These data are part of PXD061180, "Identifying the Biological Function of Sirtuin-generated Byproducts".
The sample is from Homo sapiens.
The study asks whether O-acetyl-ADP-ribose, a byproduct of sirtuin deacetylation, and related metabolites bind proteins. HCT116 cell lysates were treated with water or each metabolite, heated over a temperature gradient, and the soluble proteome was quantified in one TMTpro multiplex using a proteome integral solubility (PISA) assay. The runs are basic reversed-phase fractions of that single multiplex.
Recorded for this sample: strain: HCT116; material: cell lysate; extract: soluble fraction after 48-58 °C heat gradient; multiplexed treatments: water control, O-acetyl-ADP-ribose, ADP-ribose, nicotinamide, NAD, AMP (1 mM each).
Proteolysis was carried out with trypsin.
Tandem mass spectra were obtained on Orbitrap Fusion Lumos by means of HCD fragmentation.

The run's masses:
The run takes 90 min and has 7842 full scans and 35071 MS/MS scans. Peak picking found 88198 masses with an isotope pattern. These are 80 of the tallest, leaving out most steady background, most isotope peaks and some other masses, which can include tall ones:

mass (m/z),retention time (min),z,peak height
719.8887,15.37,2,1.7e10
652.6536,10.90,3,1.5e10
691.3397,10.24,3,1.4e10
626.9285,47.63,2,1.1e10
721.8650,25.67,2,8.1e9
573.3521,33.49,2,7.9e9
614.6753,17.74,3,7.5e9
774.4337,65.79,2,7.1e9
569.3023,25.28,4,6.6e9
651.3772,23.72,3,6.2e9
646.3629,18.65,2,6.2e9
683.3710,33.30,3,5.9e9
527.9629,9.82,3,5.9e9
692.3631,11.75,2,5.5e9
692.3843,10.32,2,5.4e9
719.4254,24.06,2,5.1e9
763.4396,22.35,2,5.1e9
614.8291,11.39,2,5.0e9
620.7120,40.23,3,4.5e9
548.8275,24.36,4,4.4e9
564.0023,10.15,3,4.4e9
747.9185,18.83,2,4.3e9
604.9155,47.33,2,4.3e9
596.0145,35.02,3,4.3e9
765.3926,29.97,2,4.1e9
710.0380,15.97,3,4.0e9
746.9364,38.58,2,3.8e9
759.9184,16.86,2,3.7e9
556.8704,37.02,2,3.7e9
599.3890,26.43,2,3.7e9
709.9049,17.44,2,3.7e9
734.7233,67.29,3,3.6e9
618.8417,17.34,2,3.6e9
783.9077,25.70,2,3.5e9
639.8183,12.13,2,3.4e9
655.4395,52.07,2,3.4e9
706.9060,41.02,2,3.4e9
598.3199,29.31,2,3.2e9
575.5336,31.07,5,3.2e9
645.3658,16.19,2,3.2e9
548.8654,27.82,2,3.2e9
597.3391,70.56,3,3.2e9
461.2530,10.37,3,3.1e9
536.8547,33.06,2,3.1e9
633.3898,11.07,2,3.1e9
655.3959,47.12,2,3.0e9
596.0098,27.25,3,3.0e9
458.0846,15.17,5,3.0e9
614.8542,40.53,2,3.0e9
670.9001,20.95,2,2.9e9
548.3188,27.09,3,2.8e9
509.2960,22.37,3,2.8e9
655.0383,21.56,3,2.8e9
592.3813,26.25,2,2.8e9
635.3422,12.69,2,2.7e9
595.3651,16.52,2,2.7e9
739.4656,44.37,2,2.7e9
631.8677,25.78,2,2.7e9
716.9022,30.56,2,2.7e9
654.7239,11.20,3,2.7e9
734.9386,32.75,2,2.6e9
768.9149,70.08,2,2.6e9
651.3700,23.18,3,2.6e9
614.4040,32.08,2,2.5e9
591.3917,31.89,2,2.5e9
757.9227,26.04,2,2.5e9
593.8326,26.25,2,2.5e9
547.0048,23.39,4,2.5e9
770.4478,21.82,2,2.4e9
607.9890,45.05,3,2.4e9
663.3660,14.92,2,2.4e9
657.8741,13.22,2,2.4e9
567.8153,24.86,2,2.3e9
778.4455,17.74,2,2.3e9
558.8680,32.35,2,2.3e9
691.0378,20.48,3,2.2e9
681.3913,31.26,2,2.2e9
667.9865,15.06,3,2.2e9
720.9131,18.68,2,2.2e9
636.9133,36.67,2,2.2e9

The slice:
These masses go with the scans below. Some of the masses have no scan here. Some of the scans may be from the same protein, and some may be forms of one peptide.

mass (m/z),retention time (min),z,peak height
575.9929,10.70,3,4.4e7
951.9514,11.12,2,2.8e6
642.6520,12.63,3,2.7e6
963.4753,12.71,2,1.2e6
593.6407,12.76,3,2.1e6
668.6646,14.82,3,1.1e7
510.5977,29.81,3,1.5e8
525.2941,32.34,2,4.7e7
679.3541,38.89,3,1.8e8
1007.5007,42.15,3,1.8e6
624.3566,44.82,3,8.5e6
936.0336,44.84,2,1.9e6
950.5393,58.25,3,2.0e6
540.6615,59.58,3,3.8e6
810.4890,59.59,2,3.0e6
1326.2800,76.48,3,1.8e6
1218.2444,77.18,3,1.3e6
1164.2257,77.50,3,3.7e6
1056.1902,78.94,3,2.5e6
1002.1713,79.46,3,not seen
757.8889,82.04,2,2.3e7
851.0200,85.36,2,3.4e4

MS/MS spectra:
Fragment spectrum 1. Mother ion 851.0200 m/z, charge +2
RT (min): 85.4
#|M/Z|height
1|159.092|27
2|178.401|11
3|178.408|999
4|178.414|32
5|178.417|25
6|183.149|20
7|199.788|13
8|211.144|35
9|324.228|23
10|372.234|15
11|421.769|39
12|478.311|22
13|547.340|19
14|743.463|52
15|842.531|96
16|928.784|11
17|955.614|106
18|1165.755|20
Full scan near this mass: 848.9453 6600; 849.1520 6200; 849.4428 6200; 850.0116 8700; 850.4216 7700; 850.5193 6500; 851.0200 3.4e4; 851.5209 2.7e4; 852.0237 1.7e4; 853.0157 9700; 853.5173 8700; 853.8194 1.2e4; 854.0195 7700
Assignments:
547.34,b2 +(+304.21)-IE
743.46,b4 +PV
842.53,b5 +V
955.61,b6 +L
1165.76,b8 +PL
324.23,LPL internal
159.09,imm(W)
Call: (+304.21)-IEPVVLPLLWFA
Reliability: high
Next best: none
From: Scavenger receptor class B member 1 (SCARB1, Q8WTV0)

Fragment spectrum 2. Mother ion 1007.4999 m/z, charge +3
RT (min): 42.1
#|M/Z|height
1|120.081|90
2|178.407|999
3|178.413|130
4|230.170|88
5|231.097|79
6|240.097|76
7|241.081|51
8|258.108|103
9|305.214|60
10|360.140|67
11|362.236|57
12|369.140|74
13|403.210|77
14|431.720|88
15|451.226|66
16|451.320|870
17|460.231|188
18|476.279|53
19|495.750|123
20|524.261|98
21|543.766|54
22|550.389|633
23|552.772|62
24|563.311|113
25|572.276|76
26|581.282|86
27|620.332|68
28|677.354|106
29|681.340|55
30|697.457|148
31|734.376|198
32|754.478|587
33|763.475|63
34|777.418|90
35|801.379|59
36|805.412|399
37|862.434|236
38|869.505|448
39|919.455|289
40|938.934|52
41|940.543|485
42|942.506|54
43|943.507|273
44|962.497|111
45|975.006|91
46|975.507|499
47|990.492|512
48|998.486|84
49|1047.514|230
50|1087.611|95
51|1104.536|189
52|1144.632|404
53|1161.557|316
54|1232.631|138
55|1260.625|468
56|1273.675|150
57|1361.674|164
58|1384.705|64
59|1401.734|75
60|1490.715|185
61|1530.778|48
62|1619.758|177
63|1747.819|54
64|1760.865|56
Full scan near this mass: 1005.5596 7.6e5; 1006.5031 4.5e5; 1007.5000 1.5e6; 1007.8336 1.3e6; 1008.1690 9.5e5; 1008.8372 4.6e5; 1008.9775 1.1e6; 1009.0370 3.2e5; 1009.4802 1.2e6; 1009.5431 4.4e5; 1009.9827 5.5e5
Assignments:
451.32,y1 +K(+304.21)
550.39,y2 +V
697.46,y3 +F
754.48,y4 +G
869.51,y5 +D
940.54,y6 +A
1087.61,y7 +F
1144.63,y8 +G
1273.68,y9 +E
1401.73,y10 +Q
1530.78,y11 +E
1760.87,y13 +TE
362.24,b1 +(+304.21)-G
476.28,b3 +GG
563.31,b4 +S
620.33,b5 +G
677.35,b6 +G
734.38,b7 +G
805.41,b8 +A
862.43,b9 +G
919.46,b10 +G
990.49,b11 +A
1047.51,b12 +G
1104.54,b13 +G
1161.56,b14 +G
1260.63,b15 +V
1361.67,b16 +T
1490.72,b17 +E
1619.76,b18 +E
1747.82,b19 +Q
1384.71,y10-NH3
777.42,a8
962.50,a11
1232.63,a15
231.10,TE internal
240.10,EQ-H2O internal
258.11,EQ internal
360.14,TEE internal
120.08,imm(F)
305.21,whole tag
Call: (+304.21)-GGGSGGGAGGAGGGVTEEQEGFADGFVK(+304.21)
Reliability: very high
Next best: none
From: Transcription factor JunB (JUNB, P17275)

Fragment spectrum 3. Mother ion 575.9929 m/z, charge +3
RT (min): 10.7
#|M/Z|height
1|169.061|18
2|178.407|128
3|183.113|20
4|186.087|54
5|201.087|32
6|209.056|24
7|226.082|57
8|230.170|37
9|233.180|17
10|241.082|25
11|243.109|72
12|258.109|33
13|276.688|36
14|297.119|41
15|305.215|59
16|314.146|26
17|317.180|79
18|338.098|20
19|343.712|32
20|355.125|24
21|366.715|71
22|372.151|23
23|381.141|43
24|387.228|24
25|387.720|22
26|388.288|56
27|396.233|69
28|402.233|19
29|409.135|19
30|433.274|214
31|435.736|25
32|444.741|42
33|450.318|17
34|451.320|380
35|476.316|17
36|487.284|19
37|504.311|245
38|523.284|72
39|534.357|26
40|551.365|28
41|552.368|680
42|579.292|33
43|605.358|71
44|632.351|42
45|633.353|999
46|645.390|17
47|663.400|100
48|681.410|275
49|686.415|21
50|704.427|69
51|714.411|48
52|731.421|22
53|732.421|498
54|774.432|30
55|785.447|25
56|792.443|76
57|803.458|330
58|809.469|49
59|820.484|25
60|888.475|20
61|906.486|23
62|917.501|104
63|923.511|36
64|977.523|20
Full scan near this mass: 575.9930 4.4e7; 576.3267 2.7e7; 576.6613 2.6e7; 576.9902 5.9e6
Assignments:
451.32,y1 +K(+304.21)
552.37,y2 +T
276.69,y2++
681.41,y3 +E
809.47,y4 +Q
923.51,y5 +N
433.27,b1 +(+304.21)-Q
504.31,b2 +A
633.35,b3 +E
732.42,b4 +V
803.46,b5 +A
917.50,b6 +N
534.36,y2-H2O
663.40,y3-H2O
792.44,y4-NH3
396.23,y4-H2O++
906.49,y5-NH3
977.52,y6-NH3
487.28,b2-NH3
714.41,b4-H2O
785.45,b5-H2O
476.32,a2
605.36,a3
704.43,a4
186.09,AN internal
201.09,AE internal
243.11,NQ internal
258.11,QE internal
314.15,ANQ internal
372.15,NQE internal
305.22,whole tag
Call: (+304.21)-QAEVANQETK(+304.21)
Reliability: very high
Next best: none
From: Non-histone chromosomal protein HMG-14 (HMGN1, P05114)

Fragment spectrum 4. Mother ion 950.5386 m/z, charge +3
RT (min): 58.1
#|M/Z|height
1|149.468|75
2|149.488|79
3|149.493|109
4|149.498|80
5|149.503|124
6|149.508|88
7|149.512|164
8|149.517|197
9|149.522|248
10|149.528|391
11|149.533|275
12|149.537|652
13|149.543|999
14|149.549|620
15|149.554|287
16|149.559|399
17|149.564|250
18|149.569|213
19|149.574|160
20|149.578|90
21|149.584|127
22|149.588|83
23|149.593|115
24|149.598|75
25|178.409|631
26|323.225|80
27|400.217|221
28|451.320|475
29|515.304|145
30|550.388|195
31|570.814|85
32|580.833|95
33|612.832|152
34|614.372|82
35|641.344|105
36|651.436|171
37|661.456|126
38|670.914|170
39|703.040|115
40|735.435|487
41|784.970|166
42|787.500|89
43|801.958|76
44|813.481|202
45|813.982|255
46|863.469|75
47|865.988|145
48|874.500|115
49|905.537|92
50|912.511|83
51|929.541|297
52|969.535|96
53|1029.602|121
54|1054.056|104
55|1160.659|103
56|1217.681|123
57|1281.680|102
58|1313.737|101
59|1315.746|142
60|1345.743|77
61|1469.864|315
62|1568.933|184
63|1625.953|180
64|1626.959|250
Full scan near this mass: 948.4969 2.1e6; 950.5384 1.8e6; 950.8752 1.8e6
Assignments:
451.32,y1 +K(+304.21)
550.39,y2 +V
651.44,y3 +T
912.51,y5 +NM(+15.99)
969.54,y6 +G
612.83,y9++ +PGT
1281.68,y10 +G
641.34,y10++
1029.60,b7
515.30,b7++
614.37,b9++ +VV
670.91,b10++ +L
1469.86,b11 +E
735.44,b11++
1568.93,b12 +V
784.97,b12++
1625.95,b13 +G
813.48,b13++
905.54,y6-CH4SO
1160.66,y9-CH4SO
580.83,y9-CH4SO++
1217.68,y10-CH4SO
813.98,b13++ iso1
1626.96,b13 iso1
Call: (+304.21)-AALRPTDVVLEVGPGTGNM(+15.99)TVK(+304.21)
Reliability: very high
Next best: none
From: Dimethyladenosine transferase (DIMT1, Q9UNQ2)

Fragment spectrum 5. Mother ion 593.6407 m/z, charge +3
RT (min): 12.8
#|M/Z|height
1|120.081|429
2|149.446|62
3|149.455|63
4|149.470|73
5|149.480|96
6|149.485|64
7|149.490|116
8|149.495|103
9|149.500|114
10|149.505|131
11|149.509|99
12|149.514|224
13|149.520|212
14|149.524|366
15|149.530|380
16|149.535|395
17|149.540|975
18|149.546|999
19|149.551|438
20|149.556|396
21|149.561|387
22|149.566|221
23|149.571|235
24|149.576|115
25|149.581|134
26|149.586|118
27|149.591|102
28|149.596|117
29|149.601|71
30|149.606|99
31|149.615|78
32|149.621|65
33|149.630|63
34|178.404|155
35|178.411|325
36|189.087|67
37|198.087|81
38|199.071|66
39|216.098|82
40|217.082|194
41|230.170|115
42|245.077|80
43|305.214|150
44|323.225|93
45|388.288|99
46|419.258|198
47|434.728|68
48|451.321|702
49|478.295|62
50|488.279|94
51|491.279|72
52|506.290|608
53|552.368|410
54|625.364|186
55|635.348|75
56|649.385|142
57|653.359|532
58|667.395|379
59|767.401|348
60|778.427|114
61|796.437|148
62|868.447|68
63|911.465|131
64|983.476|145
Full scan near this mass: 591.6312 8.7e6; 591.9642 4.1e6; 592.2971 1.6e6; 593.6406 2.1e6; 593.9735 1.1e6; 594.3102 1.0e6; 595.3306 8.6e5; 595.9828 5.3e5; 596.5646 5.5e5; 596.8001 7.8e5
Assignments:
451.32,y1 +K(+304.21)
552.37,y2 +T
667.40,y3 +D
796.44,y4 +E
911.47,y5 +D
419.26,b1 +(+304.21)-N
506.29,b2 +S
653.36,b3 +F
767.40,b4 +N
868.45,b5 +T
983.48,b6 +D
649.39,y3-H2O
778.43,y4-H2O
488.28,b2-H2O
635.35,b3-H2O
478.30,a2
625.36,a3
120.08,imm(F)
305.21,whole tag
Call: (+304.21)-NSFNTDEDTK(+304.21)
Reliability: very high
Next best: none
From: UTP--glucose-1-phosphate uridylyltransferase (UGP2, Q16851)

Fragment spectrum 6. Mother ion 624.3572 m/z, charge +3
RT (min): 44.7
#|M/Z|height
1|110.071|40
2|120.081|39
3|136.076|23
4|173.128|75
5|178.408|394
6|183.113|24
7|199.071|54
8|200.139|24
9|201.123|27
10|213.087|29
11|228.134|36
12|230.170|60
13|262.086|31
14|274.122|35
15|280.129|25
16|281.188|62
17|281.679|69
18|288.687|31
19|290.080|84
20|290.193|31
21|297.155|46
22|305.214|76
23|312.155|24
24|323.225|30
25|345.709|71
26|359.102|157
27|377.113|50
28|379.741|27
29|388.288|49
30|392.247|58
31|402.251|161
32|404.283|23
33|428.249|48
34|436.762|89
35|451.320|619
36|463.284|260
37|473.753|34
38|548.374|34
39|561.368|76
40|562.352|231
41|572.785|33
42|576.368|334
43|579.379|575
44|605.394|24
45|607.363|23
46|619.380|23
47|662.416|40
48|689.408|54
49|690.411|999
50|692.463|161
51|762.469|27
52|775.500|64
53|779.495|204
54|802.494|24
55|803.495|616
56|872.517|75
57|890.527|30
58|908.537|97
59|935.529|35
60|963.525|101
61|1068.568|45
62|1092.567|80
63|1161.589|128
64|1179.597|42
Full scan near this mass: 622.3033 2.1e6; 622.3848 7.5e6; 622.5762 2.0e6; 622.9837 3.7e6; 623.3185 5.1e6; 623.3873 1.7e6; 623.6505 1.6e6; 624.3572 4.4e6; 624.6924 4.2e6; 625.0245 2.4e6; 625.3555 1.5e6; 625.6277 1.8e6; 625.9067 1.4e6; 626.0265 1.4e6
Assignments:
451.32,y1 +K(+304.21)
579.38,y2 +Q
290.19,y2++
692.46,y3 +L
779.50,y4 +S
908.54,y5 +E
1068.57,y6 +C(+57.02)
392.25,b1 +(+304.21)-S
463.28,b2 +A
576.37,b3 +L
690.41,b4 +N
803.50,b5 +L
963.53,b6 +C(+57.02)
1092.57,b7 +E
1179.60,b8 +S
561.37,y2-H2O
562.35,y2-NH3
281.68,y2-NH3++
762.47,y4-NH3
890.53,y5-H2O
1161.59,b8-H2O
548.37,a3
662.42,a4
775.50,a5
935.53,a6
173.13,SL-CO internal
183.11,SL-H2O internal
200.14,LN-CO internal
201.12,SL internal
228.13,LN internal
262.09,C(+57.02)E-CO internal
274.12,LC(+57.02) internal
290.08,C(+57.02)E internal
359.10,C(+57.02)ES-H2O internal
377.11,C(+57.02)ES internal
305.21,whole tag
Call: (+304.21)-SALNLC(+57.02)ESLQK(+304.21)
Reliability: very high
Next best: none
From: Prosaposin (PSAP, P07602)

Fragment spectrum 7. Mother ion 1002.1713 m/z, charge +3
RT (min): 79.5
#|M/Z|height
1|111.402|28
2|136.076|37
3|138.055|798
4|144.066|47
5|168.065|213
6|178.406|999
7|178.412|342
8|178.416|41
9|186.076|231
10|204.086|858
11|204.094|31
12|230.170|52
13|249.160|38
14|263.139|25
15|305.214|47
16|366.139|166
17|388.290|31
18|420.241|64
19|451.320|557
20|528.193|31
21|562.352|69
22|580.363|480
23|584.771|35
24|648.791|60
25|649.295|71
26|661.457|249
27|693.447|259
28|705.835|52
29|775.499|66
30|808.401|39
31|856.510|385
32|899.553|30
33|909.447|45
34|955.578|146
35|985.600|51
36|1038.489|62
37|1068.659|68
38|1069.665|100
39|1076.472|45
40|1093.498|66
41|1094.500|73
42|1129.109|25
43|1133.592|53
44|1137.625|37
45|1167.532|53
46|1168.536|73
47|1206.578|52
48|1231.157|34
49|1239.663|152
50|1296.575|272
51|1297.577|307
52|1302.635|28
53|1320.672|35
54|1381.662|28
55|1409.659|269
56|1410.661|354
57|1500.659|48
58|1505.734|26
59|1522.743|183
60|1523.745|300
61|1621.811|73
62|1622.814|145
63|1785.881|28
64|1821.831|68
Assignments: none made
Call: unassigned

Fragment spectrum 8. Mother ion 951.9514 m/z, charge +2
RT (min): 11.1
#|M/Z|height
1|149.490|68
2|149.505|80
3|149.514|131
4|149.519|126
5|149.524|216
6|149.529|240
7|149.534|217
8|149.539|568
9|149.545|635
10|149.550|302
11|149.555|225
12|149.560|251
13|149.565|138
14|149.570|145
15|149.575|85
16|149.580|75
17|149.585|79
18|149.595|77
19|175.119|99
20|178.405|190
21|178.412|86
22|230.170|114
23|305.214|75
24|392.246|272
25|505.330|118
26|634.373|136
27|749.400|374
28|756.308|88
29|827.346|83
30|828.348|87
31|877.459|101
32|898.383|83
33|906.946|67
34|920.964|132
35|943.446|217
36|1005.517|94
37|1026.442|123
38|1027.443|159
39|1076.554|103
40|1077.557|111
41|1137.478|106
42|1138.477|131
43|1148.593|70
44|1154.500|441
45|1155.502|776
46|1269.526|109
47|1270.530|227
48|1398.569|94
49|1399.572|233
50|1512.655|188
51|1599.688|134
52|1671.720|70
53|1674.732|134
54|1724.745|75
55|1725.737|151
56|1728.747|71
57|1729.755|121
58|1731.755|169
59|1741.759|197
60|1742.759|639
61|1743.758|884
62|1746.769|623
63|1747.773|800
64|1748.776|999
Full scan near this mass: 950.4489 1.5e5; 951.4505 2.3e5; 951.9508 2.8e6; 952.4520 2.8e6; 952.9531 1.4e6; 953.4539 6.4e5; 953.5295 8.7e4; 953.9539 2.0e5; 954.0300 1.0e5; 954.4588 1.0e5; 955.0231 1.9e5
Assignments:
175.12,y1 +R
756.31,y7
827.35,y8 +A
898.38,y9 +A
1026.44,y11 +GA
1154.50,y12 +Q
1269.53,y13 +D
1398.57,y14 +E
392.25,b1 +(+304.21)-S
505.33,b2 +I
634.37,b3 +E
749.40,b4 +D
877.46,b5 +Q
1005.52,b7 +GA
1076.55,b8 +A
1137.48,y12-NH3
305.21,whole tag
828.35,y8 iso1
1077.56,b8 iso1
1138.48,y12-NH3 iso1
Call: (+304.21)-SIEDQGAAAGGYC(+57.02)GSR
Reliability: very high
Next best: none
From: Neutral amino acid transporter B(0) (SLC1A5, Q15758)

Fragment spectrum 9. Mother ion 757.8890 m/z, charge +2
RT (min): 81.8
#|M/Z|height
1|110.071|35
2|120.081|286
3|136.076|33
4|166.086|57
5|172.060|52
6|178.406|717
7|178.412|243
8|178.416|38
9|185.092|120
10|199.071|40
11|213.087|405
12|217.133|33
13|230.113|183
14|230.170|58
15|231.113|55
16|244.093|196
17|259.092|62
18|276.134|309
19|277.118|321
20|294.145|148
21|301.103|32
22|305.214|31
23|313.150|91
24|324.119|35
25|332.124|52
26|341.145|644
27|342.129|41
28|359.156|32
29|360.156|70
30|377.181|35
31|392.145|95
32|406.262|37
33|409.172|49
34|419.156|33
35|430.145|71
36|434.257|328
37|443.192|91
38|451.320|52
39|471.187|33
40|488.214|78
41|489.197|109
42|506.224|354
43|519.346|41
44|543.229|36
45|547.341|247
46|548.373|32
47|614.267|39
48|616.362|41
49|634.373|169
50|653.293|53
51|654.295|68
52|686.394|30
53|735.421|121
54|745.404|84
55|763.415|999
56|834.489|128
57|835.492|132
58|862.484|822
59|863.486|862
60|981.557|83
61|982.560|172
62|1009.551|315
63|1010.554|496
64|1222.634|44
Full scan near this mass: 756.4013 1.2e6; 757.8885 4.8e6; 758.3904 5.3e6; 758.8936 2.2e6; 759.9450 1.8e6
Assignments:
166.09,y1 +F
294.15,y2 +Q
409.17,y3 +D
506.22,y4 +P
653.29,y5 +F
434.26,b1 +(+304.21)-E
547.34,b2 +I
634.37,b3 +S
763.42,b4 +E
862.48,b5 +V
1009.55,b6 +F
276.13,y2-H2O
277.12,y2-NH3
392.15,y3-NH3
488.21,y4-H2O
489.20,y4-NH3
616.36,b3-H2O
745.40,b4-H2O
406.26,a1
519.35,a2
735.42,a4
834.49,a5
981.56,a6
185.09,PD-CO internal
213.09,PD internal
244.09,DQ internal
341.15,PDQ internal
360.16,FPD internal
120.08,imm(F)
305.21,whole tag
835.49,a5 iso1
863.49,b5 iso1
Call: (+304.21)-EISEVFPDQF
Reliability: very high
Next best: none
From: Beta-hexosaminidase subunit beta (HEXB, P07686)

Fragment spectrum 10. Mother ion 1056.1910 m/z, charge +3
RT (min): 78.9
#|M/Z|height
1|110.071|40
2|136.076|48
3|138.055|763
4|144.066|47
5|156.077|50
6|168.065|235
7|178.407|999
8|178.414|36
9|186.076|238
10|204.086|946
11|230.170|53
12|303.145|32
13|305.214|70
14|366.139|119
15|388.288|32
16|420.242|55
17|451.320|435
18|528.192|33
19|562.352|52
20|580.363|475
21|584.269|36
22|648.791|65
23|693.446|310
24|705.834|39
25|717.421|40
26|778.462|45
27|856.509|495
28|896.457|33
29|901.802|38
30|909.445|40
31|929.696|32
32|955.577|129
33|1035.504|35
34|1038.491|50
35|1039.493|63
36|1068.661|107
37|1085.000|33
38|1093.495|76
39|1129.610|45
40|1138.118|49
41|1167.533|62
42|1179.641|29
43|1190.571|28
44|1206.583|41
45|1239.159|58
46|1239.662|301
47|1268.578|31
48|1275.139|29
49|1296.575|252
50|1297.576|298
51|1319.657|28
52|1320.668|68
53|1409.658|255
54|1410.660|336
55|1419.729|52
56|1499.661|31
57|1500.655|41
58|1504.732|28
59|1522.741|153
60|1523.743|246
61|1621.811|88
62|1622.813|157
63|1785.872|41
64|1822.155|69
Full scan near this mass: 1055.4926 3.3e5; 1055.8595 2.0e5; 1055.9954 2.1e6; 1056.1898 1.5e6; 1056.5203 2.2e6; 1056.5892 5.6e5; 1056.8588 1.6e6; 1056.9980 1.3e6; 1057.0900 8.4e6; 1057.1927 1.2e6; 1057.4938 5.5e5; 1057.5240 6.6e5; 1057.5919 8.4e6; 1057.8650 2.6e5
Assignments: none made
Call: no peptide assigned

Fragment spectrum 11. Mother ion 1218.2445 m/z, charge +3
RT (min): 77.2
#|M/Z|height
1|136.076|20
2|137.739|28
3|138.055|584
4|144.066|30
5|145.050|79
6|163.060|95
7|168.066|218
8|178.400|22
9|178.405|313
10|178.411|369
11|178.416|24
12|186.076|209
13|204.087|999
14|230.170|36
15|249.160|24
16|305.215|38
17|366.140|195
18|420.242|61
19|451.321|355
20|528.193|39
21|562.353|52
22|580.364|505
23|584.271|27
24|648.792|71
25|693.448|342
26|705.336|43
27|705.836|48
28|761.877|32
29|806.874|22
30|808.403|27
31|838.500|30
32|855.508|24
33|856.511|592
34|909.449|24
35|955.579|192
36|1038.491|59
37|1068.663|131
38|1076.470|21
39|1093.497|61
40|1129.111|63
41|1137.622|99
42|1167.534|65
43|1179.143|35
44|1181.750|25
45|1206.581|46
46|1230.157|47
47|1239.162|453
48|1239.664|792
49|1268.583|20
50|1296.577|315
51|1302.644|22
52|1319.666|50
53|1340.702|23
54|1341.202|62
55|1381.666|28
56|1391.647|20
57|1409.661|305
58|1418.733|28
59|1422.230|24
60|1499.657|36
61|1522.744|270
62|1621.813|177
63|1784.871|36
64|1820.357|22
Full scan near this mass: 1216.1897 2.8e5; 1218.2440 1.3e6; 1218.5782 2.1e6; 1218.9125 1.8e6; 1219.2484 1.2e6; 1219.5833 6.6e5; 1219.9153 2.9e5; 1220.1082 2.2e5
Assignments:
451.32,y1 +K(+304.21)
580.36,y2 +E
693.45,y3 +L
856.51,y4 +Y
955.58,y5 +V
1068.66,y6 +L
1181.75,y7 +I
420.24,b1 +(+304.21)-D
1093.50,b7
1206.58,b8 +I
1319.67,b9 +L
1418.73,b10 +V
562.35,y2-H2O
838.50,y4-H2O
1076.47,b7-NH3
1302.64,b9-NH3
138.06,oxonium HexNAc fragment
144.07,oxonium HexNAc fragment
168.07,oxonium HexNAc-2H2O
186.08,oxonium HexNAc-H2O
204.09,oxonium HexNAc
366.14,oxonium HexHexNAc
528.19,oxonium Hex2HexNAc
1137.62,Y0++
1239.16,Y1++
1340.70,Y2++
136.08,imm(Y)
305.22,whole tag
1239.66,Y1++ iso1
1341.20,Y2++ iso1
Call: (+304.21)-DN(+1378.48)ATEEEILVYLEK(+304.21)
Reliability: high
Next best: none
From: Prosaposin (PSAP, P07602)

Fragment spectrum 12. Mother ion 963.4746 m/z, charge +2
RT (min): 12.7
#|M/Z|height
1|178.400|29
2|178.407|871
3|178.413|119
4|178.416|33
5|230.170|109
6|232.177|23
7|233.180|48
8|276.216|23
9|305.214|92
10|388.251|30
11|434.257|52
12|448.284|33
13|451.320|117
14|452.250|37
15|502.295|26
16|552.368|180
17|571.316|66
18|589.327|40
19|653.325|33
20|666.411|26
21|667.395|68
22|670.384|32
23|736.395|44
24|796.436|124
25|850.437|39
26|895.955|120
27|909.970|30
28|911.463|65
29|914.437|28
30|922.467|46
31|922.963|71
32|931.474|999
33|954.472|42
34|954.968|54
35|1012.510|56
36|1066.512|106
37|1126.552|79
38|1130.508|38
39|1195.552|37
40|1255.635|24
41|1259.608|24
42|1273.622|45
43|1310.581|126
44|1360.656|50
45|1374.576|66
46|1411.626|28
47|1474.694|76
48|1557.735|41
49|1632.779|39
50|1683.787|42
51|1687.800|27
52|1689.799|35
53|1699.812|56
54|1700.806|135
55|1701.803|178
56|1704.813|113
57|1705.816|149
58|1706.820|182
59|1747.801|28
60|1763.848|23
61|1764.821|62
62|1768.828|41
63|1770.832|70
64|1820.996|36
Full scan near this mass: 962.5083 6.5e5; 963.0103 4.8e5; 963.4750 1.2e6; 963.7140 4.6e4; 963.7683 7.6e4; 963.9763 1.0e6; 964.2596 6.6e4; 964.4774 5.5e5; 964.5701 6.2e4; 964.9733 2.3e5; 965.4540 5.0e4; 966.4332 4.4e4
Compared with scan 5, this peptide measures about 147.03 Da heavier. Recurring here: that scan's y1, y2, y3, y4 and y5. Moved by the same mass: that scan's b2 to 653.33 (b3 here), b4 to 914.44 (b5 here), b6 to 1130.51 (b7 here).
Assignments:
451.32,y1 +K(+304.21)
552.37,y2 +T
667.40,y3 +D
796.44,y4 +E
911.46,y5 +D
1012.51,y6 +T
1126.55,y7 +N
1273.62,y8 +F
1360.66,y9 +S
1474.69,y10 +N
452.25,b1 +(+304.21)-M(+15.99)
653.33,b3 +NS
914.44,b5 +FN
1130.51,b7 +TD
1374.58,b9 +ED
502.30,b2-CH4SO
589.33,b3-CH4SO
736.40,b4-CH4SO
850.44,b5-CH4SO
1066.51,b7-CH4SO
1195.55,b8-CH4SO
1310.58,b9-CH4SO
1411.63,b10-CH4SO
931.47,precursor-CH4SO++
954.47,precursor-H2O++
954.97,precursor-NH3++
305.21,whole tag
Call: (+304.21)-M(+15.99)NSFNTDEDTK(+304.21)
Reliability: very high
Next best: none
From: UTP--glucose-1-phosphate uridylyltransferase (UGP2, Q16851)

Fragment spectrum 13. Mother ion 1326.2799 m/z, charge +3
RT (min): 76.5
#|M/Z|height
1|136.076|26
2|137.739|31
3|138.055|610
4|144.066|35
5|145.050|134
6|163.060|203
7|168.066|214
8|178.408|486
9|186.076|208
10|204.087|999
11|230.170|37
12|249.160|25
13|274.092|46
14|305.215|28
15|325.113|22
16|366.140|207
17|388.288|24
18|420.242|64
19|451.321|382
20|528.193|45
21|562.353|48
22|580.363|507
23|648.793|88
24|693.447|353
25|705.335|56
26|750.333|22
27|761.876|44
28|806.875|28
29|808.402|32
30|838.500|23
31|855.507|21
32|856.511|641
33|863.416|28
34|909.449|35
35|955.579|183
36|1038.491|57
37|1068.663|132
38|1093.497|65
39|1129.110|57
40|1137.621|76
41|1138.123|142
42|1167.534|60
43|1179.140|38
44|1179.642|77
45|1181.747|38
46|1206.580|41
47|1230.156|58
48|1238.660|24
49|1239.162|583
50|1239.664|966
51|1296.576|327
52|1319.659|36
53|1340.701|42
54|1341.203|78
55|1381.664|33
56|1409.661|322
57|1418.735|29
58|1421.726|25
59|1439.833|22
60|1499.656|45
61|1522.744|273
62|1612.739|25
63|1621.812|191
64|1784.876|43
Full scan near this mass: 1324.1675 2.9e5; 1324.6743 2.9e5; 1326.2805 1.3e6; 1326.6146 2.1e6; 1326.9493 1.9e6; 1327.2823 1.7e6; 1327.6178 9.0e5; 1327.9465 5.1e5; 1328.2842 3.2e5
Assignments:
451.32,y1 +K(+304.21)
580.36,y2 +E
693.45,y3 +L
856.51,y4 +Y
955.58,y5 +V
1068.66,y6 +L
1181.75,y7 +I
1439.83,y9 +EE
420.24,b1 +(+304.21)-D
1093.50,b7
1206.58,b8 +I
1319.66,b9 +L
1418.74,b10 +V
562.35,y2-H2O
838.50,y4-H2O
138.06,oxonium HexNAc fragment
144.07,oxonium HexNAc fragment
168.07,oxonium HexNAc-2H2O
186.08,oxonium HexNAc-H2O
204.09,oxonium HexNAc
366.14,oxonium HexHexNAc
528.19,oxonium Hex2HexNAc
1137.62,Y0++
1239.16,Y1++
1340.70,Y2++
1421.73,Y3++
136.08,imm(Y)
305.22,whole tag
1138.12,Y0++ iso1
1239.66,Y1++ iso1
1341.20,Y2++ iso1
Call: (+304.21)-DNATEEEILVYLEK(+304.21) with an N-glycan of about 1703 Da, composition not settled
Reliability: high
Next best: none
From: Prosaposin (PSAP, P07602)

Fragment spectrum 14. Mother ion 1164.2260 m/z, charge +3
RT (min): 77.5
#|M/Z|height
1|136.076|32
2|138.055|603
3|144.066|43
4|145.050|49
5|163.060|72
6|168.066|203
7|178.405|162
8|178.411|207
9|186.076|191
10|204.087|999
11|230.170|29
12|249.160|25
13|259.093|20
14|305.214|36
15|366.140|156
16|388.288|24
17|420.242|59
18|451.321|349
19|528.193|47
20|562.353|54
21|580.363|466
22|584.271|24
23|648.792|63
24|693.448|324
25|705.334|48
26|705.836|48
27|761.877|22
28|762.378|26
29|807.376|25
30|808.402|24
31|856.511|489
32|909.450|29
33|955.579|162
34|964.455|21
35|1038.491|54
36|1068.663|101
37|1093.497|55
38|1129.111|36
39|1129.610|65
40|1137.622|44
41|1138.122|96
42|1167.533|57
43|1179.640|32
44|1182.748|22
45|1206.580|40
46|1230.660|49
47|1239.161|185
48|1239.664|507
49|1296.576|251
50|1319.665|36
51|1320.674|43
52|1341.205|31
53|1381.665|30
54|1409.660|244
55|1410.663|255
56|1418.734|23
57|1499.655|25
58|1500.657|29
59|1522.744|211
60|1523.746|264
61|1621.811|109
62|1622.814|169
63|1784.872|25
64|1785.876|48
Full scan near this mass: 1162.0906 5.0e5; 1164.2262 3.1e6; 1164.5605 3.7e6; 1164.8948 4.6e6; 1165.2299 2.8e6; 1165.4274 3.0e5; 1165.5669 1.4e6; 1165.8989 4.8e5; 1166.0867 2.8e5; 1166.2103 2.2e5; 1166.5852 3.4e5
Assignments:
451.32,y1 +K(+304.21)
580.36,y2 +E
693.45,y3 +L
856.51,y4 +Y
955.58,y5 +V
1068.66,y6 +L
420.24,b1 +(+304.21)-D
964.46,b6
1093.50,b7 +E
1206.58,b8 +I
1319.67,b9 +L
1418.73,b10 +V
562.35,y2-H2O
138.06,oxonium HexNAc fragment
144.07,oxonium HexNAc fragment
168.07,oxonium HexNAc-2H2O
186.08,oxonium HexNAc-H2O
204.09,oxonium HexNAc
366.14,oxonium HexHexNAc
528.19,oxonium Hex2HexNAc
1137.62,Y0++
1239.16,Y1++
259.09,EE internal
136.08,imm(Y)
305.21,whole tag
1138.12,Y0++ iso1
1239.66,Y1++ iso1
1320.67,b9 iso1
Call: (+304.21)-DN(+1216.42)ATEEEILVYLEK(+304.21)
Reliability: high
Next best: none
From: Prosaposin (PSAP, P07602)

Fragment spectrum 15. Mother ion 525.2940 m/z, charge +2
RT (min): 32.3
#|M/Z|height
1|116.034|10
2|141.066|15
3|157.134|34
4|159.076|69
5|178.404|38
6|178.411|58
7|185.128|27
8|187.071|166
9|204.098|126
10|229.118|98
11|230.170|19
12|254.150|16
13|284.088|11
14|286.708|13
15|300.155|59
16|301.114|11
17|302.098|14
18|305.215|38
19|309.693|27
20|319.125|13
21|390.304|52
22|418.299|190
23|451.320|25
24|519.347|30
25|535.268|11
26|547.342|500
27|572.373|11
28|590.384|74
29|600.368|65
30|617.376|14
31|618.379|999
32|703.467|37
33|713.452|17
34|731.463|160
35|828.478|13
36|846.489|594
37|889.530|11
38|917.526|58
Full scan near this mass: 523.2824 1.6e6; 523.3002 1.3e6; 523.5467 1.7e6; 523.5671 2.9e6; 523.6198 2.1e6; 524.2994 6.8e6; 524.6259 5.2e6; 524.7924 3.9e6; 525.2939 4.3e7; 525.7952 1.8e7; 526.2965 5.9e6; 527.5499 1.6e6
Assignments:
204.10,y2 +AN
319.13,y3 +D
418.30,b1 +(+304.21)-L
547.34,b2 +E
618.38,b3 +A
731.46,b4 +L
846.49,b5 +D
917.53,b6 +A
116.03,y1-NH3
187.07,y2-NH3
301.11,y3-H2O
302.10,y3-NH3
600.37,b3-H2O
713.45,b4-H2O
828.48,b5-H2O
390.30,a1
519.35,a2
590.38,a3
703.47,a4
889.53,a6
157.13,AL-CO internal
185.13,AL internal
229.12,LD internal
300.16,ALD internal
305.22,whole tag
Call: (+304.21)-LEALDAN
Reliability: very high
Next best: none
From: Clathrin light chain A (CLTA, P09496)

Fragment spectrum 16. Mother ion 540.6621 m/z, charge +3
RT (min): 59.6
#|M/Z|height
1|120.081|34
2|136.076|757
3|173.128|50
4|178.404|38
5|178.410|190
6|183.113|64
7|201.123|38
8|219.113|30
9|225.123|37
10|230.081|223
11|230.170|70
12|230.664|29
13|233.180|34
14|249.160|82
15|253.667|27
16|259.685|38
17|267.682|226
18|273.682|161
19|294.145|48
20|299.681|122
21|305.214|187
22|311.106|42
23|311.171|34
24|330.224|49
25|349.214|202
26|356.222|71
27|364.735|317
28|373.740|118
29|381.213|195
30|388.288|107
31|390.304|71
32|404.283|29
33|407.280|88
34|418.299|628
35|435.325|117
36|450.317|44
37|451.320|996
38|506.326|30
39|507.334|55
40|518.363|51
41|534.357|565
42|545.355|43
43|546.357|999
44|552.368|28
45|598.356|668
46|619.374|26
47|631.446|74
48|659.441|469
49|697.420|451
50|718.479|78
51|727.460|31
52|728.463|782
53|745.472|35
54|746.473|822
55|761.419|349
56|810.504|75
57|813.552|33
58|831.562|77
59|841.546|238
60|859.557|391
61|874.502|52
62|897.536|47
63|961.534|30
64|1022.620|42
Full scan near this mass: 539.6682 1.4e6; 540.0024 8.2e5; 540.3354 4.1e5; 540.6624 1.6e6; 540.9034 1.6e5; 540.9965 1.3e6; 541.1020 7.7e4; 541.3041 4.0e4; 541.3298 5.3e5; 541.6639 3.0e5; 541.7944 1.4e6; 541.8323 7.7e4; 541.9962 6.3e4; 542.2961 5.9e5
Assignments:
451.32,y1 +K(+304.21)
598.36,y2 +M(+15.99)
299.68,y2++
761.42,y3 +Y
381.21,y3++
874.50,y4 +L
961.53,y5 +S
418.30,b1 +(+304.21)-L
546.36,b2 +Q
659.44,b3 +L
746.47,b4 +S
859.56,b5 +L
1022.62,b6 +Y
534.36,y2-CH4SO
267.68,y2-CH4SO++
697.42,y3-CH4SO
349.21,y3-CH4SO++
810.50,y4-CH4SO
897.54,y5-CH4SO
728.46,b4-H2O
841.55,b5-H2O
390.30,a1
518.36,a2
631.45,a3
718.48,a4
831.56,a5
173.13,LS-CO internal
183.11,LS-H2O internal
201.12,LS internal
311.11,YM(+15.99) internal
136.08,imm(Y)
305.21,whole tag
Call: (+304.21)-LQLSLYM(+15.99)K(+304.21)
Reliability: very high
Next best: none
From: Scavenger receptor class B member 1 (SCARB1, Q8WTV0)

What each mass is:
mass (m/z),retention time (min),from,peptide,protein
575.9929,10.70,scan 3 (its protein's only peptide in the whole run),(+304.21)-QAEVANQETK(+304.21),HMGN1 (rests on one peptide)
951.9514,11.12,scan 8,(+304.21)-SIEDQGAAAGGYC(+57.02)GSR,SLC1A5
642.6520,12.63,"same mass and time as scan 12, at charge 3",(+304.21)-M(+15.99)NSFNTDEDTK(+304.21),UGP2
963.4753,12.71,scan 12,(+304.21)-M(+15.99)NSFNTDEDTK(+304.21),UGP2
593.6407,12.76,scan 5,(+304.21)-NSFNTDEDTK(+304.21),UGP2
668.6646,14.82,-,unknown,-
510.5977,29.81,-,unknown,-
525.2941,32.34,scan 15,(+304.21)-LEALDAN,CLTA
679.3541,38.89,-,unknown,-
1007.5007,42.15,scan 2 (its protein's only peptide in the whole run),(+304.21)-GGGSGGGAGGAGGGVTEEQEGFADGFVK(+304.21),JUNB (rests on one peptide)
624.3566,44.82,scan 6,(+304.21)-SALNLC(+57.02)ESLQK(+304.21),PSAP
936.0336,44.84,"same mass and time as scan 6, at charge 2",(+304.21)-SALNLC(+57.02)ESLQK(+304.21),PSAP
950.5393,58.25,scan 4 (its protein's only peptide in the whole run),(+304.21)-AALRPTDVVLEVGPGTGNM(+15.99)TVK(+304.21),DIMT1 (rests on one peptide)
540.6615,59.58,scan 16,(+304.21)-LQLSLYM(+15.99)K(+304.21),SCARB1
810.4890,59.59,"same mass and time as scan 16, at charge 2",(+304.21)-LQLSLYM(+15.99)K(+304.21),SCARB1
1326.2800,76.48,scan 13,(+304.21)-DNATEEEILVYLEK(+304.21) plus an N-glycan near 1703 Da; its composition is open,PSAP
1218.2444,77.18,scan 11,(+304.21)-DN(+1378.48)ATEEEILVYLEK(+304.21),PSAP
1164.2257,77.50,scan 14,(+304.21)-DN(+1216.42)ATEEEILVYLEK(+304.21),PSAP
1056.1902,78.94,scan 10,unknown,-
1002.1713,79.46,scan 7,unknown,-
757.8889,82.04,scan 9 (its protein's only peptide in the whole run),(+304.21)-EISEVFPDQF,HEXB (rests on one peptide)
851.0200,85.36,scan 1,(+304.21)-IEPVVLPLLWFA,SCARB1

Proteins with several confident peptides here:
- Scans 1 and 16: 2 peptides of Scavenger receptor class B member 1 (SCARB1, Q8WTV0). These scans cover residues 388-395 and 406-417 of its 552 residues.
- Scans 5 and 12: 2 peptides of UTP--glucose-1-phosphate uridylyltransferase (UGP2, Q16851). These scans cover residues 162-172 of its 508 residues.
- Scans 6, 11, 13 and 14: 2 peptides of Prosaposin (PSAP, P07602). These scans cover residues 79-92 and 133-143 of its 524 residues.